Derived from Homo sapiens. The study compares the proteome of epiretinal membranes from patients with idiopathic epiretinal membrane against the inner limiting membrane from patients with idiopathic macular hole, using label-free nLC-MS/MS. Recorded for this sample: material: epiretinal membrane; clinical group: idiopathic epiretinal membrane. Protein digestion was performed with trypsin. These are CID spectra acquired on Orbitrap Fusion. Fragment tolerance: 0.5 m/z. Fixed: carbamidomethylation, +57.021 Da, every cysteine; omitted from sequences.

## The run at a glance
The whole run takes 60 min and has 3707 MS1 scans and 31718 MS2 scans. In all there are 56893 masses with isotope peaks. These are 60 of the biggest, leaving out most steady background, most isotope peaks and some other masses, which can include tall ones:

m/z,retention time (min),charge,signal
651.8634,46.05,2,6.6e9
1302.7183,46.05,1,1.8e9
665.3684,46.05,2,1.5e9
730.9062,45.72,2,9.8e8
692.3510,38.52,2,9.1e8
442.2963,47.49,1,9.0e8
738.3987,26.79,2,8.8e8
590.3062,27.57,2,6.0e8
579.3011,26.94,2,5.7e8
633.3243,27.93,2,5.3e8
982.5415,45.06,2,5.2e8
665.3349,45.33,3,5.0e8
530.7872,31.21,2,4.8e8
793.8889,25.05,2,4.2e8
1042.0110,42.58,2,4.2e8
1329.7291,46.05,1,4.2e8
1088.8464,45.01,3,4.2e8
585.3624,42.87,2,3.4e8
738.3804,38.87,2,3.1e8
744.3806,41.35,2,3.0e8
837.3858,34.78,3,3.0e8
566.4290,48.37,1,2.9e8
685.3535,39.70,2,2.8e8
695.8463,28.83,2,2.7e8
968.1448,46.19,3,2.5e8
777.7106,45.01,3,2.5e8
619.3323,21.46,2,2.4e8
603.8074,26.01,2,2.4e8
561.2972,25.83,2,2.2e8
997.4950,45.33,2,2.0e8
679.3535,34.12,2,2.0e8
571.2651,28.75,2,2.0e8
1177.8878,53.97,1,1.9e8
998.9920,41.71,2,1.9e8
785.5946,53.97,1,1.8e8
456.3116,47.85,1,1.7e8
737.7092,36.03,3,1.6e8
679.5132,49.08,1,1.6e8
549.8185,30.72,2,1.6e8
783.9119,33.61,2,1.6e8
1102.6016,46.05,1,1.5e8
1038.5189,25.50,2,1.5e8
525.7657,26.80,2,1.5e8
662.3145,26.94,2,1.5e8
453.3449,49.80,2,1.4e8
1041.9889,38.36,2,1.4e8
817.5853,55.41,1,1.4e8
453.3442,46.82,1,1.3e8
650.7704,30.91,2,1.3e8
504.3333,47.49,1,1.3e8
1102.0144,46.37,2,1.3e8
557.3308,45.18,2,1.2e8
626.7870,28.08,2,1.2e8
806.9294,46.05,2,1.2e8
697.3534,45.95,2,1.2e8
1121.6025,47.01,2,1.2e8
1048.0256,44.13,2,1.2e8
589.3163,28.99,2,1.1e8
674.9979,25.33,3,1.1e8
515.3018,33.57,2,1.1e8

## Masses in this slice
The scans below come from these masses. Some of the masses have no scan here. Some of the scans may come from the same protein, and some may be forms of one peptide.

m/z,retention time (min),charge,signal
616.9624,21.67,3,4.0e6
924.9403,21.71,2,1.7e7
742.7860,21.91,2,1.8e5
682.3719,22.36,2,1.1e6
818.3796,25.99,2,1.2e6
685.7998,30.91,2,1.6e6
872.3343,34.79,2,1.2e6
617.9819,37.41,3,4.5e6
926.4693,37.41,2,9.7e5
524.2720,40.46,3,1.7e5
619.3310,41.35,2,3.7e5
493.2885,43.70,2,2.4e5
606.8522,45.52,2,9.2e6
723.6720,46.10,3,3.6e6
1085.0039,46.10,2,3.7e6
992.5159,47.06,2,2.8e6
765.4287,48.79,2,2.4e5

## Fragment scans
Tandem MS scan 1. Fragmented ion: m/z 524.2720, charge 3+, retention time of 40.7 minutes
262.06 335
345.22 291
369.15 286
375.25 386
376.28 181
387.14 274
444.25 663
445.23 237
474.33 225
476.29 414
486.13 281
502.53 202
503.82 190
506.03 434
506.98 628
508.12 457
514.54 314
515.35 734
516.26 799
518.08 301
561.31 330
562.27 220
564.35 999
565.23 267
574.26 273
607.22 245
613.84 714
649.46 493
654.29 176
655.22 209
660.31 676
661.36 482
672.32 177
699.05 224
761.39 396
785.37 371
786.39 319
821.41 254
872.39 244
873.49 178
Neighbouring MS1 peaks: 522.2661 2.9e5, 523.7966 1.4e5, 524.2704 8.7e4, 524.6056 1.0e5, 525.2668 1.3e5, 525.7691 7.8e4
Peptide call: M(+15.99)VM(+15.99)TLTFGDVVAVR
Estimated probability: 0.60
Runners-up: -
Source protein: Fatty acid-binding protein, brain (FABP7, O15540), if the peptide is right
Annotated peaks: y3 at 345.22, y4 at 444.25, y4 iso1 at 445.23, b9 2+ at 514.54, b10 2+ at 564.35, b11 2+ at 613.84, b12 2+ at 649.46, b13 2+ at 699.05

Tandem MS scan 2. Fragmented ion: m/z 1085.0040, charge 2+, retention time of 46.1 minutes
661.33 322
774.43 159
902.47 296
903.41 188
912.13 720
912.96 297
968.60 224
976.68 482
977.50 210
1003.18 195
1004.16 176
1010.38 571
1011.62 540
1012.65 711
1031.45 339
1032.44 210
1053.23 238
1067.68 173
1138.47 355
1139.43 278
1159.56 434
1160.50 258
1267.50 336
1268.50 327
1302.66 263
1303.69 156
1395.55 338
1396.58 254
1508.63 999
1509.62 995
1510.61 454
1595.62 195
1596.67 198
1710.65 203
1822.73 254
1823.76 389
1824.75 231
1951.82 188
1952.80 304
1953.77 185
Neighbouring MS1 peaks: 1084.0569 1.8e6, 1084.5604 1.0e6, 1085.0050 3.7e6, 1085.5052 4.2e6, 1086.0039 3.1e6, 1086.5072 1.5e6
Peptide call: YCGQLQM(+15.99)IQEQISNLEAQ
Estimated probability: 0.90
Runners-up: -
Source protein: Keratin, type I cytoskeletal 9 (KRT9, P35527) (or a close relative), a common contaminant
Annotated peaks: y6 at 661.33, y7 at 774.43, y8 at 902.47, y8 iso1 at 903.41, b8 at 1010.38, y9 at 1031.45, y9 iso1 at 1032.44, b9 at 1138.47, b9 iso1 at 1139.43, y10 at 1159.56, y10 iso1 at 1160.50, b10 at 1267.50, b10 iso1 at 1268.50, b11 at 1395.55, b11 iso1 at 1396.58, b12 at 1508.63, b12 iso1 at 1509.62, b13 at 1595.62, b13 iso1 at 1596.67, b15 at 1822.73, b16 at 1951.82

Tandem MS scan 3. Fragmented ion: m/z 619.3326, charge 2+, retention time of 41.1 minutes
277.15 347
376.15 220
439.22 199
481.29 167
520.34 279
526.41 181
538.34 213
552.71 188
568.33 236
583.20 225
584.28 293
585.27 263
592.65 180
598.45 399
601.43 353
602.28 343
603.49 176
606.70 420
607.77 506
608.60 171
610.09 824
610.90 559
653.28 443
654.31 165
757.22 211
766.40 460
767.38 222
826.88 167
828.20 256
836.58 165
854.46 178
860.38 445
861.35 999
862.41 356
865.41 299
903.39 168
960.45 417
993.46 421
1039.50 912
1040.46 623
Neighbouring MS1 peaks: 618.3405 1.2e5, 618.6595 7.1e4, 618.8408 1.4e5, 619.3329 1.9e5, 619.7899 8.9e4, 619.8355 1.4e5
Peptide call: VVSWIDVYTR
Estimated probability: 0.99
Runners-up: -
Source protein: Vascular endothelial growth factor B (VEGFB, P49765)
Annotated peaks: y3 at 439.22, y8 2+ or y4-H2O at 520.34, y4 at 538.34, parent-H2O 2+ at 610.09, y5 at 653.28, y5 iso1 at 654.31, y6 at 766.40, y6 iso1 at 767.38, y8 at 1039.50, y8 iso1 at 1040.46

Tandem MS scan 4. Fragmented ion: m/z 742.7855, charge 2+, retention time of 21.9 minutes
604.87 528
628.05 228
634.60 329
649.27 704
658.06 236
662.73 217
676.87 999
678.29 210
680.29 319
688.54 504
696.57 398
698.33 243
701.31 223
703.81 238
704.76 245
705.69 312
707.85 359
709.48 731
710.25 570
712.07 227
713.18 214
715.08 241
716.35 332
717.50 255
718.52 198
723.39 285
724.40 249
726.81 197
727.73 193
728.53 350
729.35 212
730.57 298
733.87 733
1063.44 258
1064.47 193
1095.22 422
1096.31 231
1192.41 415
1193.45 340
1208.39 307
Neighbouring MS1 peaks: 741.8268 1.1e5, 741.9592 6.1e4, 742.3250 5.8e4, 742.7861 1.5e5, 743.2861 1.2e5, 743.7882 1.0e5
Peptide call: YILSCHCEECN
Estimated probability: 0.99
Runners-up: -
Source protein: Norrin (NDP, Q00604)
Annotated peaks: y9 2+ at 604.87, b10 2+ at 676.87, parent-H2O 2+ at 733.87, b8 at 1063.44, b8 iso1 at 1064.47, y8 at 1095.22, y8 iso1 at 1096.31, b9 at 1192.41, b9 iso1 at 1193.45, y9 at 1208.39

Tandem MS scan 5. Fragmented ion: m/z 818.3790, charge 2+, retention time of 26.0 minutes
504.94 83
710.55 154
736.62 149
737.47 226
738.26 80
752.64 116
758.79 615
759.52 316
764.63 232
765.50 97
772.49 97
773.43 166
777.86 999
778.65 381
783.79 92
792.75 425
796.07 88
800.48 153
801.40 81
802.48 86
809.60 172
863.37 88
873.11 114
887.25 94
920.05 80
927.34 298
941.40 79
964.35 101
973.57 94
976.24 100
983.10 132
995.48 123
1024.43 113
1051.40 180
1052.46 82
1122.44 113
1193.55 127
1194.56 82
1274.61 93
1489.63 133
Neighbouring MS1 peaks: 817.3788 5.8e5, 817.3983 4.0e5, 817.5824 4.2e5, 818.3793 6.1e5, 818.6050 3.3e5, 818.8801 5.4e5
Peptide call: AGNSLAASTAEETAGSAQ
Estimated probability: 0.99
Runners-up: -
Source protein: Laminin subunit beta-2 (LAMB2, P55268)
Annotated peaks: b9 at 773.43, parent-H2O 2+ at 809.60, y9 at 863.37, y10 at 964.35, y11 at 1051.40, y11 iso1 at 1052.46, y12 at 1122.44, y13 at 1193.55, y13 iso1 at 1194.56, b14 at 1274.61, b17 at 1489.63

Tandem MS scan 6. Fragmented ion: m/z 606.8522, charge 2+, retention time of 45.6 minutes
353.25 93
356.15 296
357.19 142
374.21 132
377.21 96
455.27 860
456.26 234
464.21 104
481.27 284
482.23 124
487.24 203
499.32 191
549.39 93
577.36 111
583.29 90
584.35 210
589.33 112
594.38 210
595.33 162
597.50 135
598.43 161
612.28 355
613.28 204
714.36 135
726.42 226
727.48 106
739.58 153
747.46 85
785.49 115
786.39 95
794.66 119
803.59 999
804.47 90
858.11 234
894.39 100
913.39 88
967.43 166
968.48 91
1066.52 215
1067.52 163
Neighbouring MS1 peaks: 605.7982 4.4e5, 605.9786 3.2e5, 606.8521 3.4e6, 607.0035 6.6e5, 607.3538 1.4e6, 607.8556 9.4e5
Peptide call: SVLQAINLQVQ
Estimated probability: 0.99
Runners-up: -
Source protein: Laminin subunit beta-2 (LAMB2, P55268)
Annotated peaks: y3-H2O at 356.15, y3 at 374.21, b5-H2O at 481.27, y4 at 487.24, b5 at 499.32, y5-NH3 or a6 at 584.35, b6-H2O at 594.38, b6 at 612.28, y6 at 714.36, b7 at 726.42, b7 iso1 at 727.48, y7 at 785.49, y8 at 913.39, b9 at 967.43, b9 iso1 at 968.48, b10 at 1066.52, b10 iso1 at 1067.52

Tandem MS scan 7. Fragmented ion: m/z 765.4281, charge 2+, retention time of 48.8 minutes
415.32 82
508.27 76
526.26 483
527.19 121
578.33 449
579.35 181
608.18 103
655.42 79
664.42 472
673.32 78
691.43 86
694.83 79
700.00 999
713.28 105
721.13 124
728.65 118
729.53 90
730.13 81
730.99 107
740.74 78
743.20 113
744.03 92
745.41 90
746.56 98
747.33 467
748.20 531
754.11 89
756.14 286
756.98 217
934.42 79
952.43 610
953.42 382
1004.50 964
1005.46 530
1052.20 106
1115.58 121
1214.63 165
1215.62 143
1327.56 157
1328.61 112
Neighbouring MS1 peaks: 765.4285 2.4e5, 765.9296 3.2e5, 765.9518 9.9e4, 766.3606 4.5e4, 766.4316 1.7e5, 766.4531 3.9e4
Peptide call: ISPDLPDTIYVLAL
Estimated probability: 0.90
Runners-up: -
Source protein: Prosaposin receptor GPR37 (GPR37, O15354)
Annotated peaks: y4 at 415.32, b5-H2O at 508.27, b5 at 526.26, b5 iso1 at 527.19, y5 at 578.33, y5 iso1 at 579.35, y6-H2O at 673.32, y6 at 691.43, b9-H2O at 934.42, b9 at 952.43, b9 iso1 at 953.42, y9 at 1004.50, y9 iso1 at 1005.46, b10 at 1115.58, b11 at 1214.63, b11 iso1 at 1215.62, b12 at 1327.56, b12 iso1 at 1328.61

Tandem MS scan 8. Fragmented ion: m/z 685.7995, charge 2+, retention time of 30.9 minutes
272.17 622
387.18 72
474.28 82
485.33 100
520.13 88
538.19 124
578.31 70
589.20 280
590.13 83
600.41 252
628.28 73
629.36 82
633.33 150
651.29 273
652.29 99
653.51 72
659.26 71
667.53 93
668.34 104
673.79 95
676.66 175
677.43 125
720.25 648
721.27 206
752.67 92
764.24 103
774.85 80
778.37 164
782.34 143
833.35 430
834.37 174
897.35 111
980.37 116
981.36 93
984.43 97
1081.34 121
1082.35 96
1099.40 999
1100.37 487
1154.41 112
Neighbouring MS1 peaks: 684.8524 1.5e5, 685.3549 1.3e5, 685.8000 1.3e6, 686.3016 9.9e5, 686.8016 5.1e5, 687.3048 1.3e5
Peptide call: TDSSFIMDSDPR
Estimated probability: 0.99
Runners-up: -
Source protein: Norrin (NDP, Q00604)
Annotated peaks: y2 at 272.17, y3 at 387.18, y4 at 474.28, b5-H2O at 520.13, b5 at 538.19, y5 at 589.20, y5 iso1 at 590.13, b6-H2O at 633.33, b6 at 651.29, b6 iso1 at 652.29, parent-H2O 2+ at 676.66, y6 at 720.25, y6 iso1 at 721.27, b7-H2O at 764.24, b7 at 782.34, y7 at 833.35, y7 iso1 at 834.37, b8 at 897.35, y8 at 980.37, y8 iso1 at 981.36, b9 at 984.43, b10-H2O at 1081.34, b10-H2O iso1 at 1082.35, b10 at 1099.40, b10 iso1 at 1100.37, y10 at 1154.41

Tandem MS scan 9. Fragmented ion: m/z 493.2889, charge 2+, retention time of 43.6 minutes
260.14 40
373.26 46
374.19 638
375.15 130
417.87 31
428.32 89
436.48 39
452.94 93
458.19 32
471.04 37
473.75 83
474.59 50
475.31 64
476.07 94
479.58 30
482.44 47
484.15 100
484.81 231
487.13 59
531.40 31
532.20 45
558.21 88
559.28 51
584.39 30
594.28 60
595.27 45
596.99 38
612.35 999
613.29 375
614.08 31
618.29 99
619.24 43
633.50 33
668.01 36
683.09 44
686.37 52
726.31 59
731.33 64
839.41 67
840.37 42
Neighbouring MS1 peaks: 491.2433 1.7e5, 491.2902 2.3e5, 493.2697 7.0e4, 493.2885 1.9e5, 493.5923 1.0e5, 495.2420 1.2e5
Against scan 6, the neutral mass is about 227.13 Da lighter. Recurring here: that scan's b6 and b7. Moved by the same mass: that scan's b10 to 839.41 (b8 here), y4 to 260.14 (y2 here), y7 to 558.21 (y5 here), y8 to 686.37 (y6 here).
Peptide call: SVLQAINLQ
Estimated probability: 0.99
Runners-up: -
Source protein: Laminin subunit beta-2 (LAMB2, P55268)
Annotated peaks: y2 at 260.14, y3 at 374.19, y3 iso1 at 375.15, b4 at 428.32, parent-H2O 2+ at 484.15, y5 at 558.21, b6-H2O at 594.28, b6 at 612.35, b6 iso1 at 613.29, y6 at 686.37, b7 at 726.31, b8 at 839.41, b8 iso1 at 840.37

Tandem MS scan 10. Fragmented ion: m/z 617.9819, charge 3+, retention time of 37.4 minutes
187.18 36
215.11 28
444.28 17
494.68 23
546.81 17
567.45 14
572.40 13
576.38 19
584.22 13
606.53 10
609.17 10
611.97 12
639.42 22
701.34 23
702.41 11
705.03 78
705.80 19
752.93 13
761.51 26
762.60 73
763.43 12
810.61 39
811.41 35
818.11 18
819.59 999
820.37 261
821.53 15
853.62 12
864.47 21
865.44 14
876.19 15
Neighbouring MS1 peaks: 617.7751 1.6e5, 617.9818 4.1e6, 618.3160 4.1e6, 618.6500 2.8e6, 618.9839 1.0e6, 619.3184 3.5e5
Peptide call: TLNDMRQEYEQLIAK
Estimated probability: 0.99
Runners-up: -
Source protein: Keratin, type I cytoskeletal 9 (KRT9, P35527) (or a close relative), a common contaminant
Annotated peaks: a2 at 187.18, b2 at 215.11, b8 2+ at 494.68, y10 2+ at 639.42, y6 at 701.34, y6 iso1 at 702.41, b12 2+ at 761.51, y12 2+ at 762.60, y13-H2O 2+ at 810.61, y13 2+ at 819.59, y7 at 864.47, y7 iso1 at 865.44

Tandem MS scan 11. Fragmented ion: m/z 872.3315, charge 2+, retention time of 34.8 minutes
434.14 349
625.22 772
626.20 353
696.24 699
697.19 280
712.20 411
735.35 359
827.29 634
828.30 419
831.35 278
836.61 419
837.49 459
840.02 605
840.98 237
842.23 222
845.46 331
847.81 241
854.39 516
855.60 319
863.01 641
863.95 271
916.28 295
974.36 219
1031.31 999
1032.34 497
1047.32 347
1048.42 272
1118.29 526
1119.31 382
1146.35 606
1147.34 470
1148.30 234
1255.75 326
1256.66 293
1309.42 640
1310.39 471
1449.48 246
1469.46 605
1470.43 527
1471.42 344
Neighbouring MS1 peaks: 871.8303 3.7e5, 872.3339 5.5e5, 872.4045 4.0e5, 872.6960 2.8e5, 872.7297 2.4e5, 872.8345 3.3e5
Peptide call: ADSGACGPDSCPYCAR
Estimated probability: 0.50
Runners-up: -
Source protein: Voltage-dependent T-type calcium channel subunit alpha-1G (CACNA1G, O43497), if the peptide is right
Annotated peaks: b9 at 831.35, parent-H2O 2+ at 863.01

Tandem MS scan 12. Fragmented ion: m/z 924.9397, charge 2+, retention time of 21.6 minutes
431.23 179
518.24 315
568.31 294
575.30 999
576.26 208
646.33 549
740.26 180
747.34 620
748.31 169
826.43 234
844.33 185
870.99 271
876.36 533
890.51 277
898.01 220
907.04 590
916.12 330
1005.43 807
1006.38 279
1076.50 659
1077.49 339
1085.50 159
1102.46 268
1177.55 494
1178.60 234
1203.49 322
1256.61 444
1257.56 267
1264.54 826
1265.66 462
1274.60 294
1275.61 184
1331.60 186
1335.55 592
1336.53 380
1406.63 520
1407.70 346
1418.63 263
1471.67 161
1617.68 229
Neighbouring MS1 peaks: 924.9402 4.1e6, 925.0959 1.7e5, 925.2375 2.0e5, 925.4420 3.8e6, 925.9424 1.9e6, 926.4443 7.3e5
Compared with scan 5, this peptide measures about 213.12 Da heavier. Shared peaks include that scan's b14. Shifted by that mass: scan 5's y9 to 1076.50 (y11 here), y10 to 1177.55 (y12 here), y11 to 1264.54 (y13 here), y12 to 1335.55 (y14 here), y13 to 1406.63 (y15 here).
Peptide call: AGNSLAASTAEETAGSAQGR
Estimated probability: 0.99
Runners-up: -
Source protein: Laminin subunit beta-2 (LAMB2, P55268)
Annotated peaks: y4 at 431.23, y5 at 518.24, b7-NH3 at 568.31, y6 at 575.30, y6 iso1 at 576.26, y7 at 646.33, y8 at 747.34, y8 iso1 at 748.31, b10-H2O at 826.43, b10 at 844.33, y9 at 876.36, parent-H2O 2+ at 916.12, y10 at 1005.43, y10 iso1 at 1006.38, y11 at 1076.50, y11 iso1 at 1077.49, b12-NH3 at 1085.50, b12 at 1102.46, y12 at 1177.55, y12 iso1 at 1178.60, b13 at 1203.49, b14-H2O at 1256.61, y13 at 1264.54, y13 iso1 at 1265.66, b14 at 1274.60, b14 iso1 at 1275.61, b15 at 1331.60, y14 at 1335.55, y14 iso1 at 1336.53, y15 at 1406.63, y15 iso1 at 1407.70, b16 at 1418.63, b17-H2O at 1471.67, b18 at 1617.68

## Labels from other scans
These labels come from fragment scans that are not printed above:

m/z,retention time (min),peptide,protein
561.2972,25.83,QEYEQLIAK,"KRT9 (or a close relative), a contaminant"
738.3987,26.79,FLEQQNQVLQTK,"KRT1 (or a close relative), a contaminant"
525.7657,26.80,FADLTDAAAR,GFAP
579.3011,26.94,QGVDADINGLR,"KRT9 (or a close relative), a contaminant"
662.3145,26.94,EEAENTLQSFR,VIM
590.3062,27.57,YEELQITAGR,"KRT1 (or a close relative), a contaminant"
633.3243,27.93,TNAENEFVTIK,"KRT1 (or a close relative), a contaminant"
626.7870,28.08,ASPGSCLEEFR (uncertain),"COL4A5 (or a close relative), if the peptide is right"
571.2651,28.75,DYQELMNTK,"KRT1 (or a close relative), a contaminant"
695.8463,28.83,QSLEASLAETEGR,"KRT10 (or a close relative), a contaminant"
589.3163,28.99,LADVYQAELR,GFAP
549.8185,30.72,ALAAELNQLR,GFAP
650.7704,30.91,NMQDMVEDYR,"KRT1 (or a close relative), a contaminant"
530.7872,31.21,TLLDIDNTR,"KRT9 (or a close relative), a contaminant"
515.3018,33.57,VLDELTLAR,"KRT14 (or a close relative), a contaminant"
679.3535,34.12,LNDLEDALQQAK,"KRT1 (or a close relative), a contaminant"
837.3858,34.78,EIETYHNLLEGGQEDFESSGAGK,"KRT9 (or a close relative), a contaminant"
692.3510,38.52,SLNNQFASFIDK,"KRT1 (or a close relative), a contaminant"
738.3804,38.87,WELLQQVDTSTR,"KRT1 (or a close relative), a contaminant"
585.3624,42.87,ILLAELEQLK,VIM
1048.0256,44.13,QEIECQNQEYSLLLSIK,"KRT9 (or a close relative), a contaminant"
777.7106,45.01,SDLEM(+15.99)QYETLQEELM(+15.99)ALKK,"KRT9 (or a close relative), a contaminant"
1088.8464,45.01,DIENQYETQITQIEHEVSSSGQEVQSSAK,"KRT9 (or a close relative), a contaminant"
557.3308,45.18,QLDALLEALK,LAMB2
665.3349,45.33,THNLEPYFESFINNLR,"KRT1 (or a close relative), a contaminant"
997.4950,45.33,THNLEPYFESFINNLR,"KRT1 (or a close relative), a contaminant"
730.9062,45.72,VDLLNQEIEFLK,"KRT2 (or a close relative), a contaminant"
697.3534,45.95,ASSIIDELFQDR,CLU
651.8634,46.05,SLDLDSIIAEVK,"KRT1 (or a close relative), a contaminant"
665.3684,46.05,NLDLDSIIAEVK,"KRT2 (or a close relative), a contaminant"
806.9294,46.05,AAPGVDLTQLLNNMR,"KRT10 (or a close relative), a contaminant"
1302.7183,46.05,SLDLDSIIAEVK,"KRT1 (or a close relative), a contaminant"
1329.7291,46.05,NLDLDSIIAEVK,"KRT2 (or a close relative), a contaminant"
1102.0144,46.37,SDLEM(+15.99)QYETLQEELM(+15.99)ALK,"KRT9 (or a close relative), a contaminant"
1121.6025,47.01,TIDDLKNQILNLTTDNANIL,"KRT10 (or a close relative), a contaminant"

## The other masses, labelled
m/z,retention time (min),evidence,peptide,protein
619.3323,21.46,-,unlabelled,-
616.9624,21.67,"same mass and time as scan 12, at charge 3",AGNSLAASTAEETAGSAQGR,LAMB2
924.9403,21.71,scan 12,AGNSLAASTAEETAGSAQGR,LAMB2
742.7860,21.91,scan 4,YILSCHCEECN,NDP
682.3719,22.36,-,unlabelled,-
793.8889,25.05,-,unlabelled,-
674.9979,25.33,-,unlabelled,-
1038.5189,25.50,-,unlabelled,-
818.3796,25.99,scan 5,AGNSLAASTAEETAGSAQ,LAMB2
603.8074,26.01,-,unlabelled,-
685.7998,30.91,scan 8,TDSSFIMDSDPR,NDP
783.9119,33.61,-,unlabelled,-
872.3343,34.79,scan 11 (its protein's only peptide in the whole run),ADSGACGPDSCPYCAR (uncertain),"CACNA1G, if the peptide is right (rests on one peptide)"
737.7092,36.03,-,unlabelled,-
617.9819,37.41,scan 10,TLNDMRQEYEQLIAK,"KRT9 (or a close relative), a contaminant"
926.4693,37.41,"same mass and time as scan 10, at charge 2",TLNDMRQEYEQLIAK,"KRT9 (or a close relative), a contaminant"
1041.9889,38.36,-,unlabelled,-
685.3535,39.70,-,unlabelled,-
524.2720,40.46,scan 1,M(+15.99)VM(+15.99)TLTFGDVVAVR (uncertain),"FABP7, if the peptide is right"
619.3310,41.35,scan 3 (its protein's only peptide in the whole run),VVSWIDVYTR,VEGFB (rests on one peptide)
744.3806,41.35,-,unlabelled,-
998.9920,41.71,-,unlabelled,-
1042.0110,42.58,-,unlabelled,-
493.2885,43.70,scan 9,SVLQAINLQ,LAMB2
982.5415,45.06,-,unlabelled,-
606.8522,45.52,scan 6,SVLQAINLQVQ,LAMB2
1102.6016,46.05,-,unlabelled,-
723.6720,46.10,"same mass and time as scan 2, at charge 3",YCGQLQM(+15.99)IQEQISNLEAQ,"KRT9 (or a close relative), a contaminant"
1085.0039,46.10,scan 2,YCGQLQM(+15.99)IQEQISNLEAQ,"KRT9 (or a close relative), a contaminant"
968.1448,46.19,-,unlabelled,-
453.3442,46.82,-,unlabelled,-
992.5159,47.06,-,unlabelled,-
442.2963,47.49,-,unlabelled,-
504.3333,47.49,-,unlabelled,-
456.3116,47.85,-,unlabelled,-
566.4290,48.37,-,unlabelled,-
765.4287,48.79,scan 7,ISPDLPDTIYVLAL,GPR37
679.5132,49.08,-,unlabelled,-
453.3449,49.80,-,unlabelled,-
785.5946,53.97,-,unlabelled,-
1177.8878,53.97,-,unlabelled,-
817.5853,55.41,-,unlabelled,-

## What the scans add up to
- Scans 2 and 10: 2 peptides of Keratin, type I cytoskeletal 9 (KRT9, P35527), a common contaminant. These scans cover residues 322-336 and 405-422 of its 623 residues.
- Scans 4 and 8: 2 peptides of Norrin (NDP, Q00604). These scans cover residues 26-37 and 122-132 of its 133 residues.
- Scans 5, 6, 9 and 12: 4 peptides of Laminin subunit beta-2 (LAMB2, P55268). These scans cover residues 1675-1694 and 1782-1792 of its 1798 residues.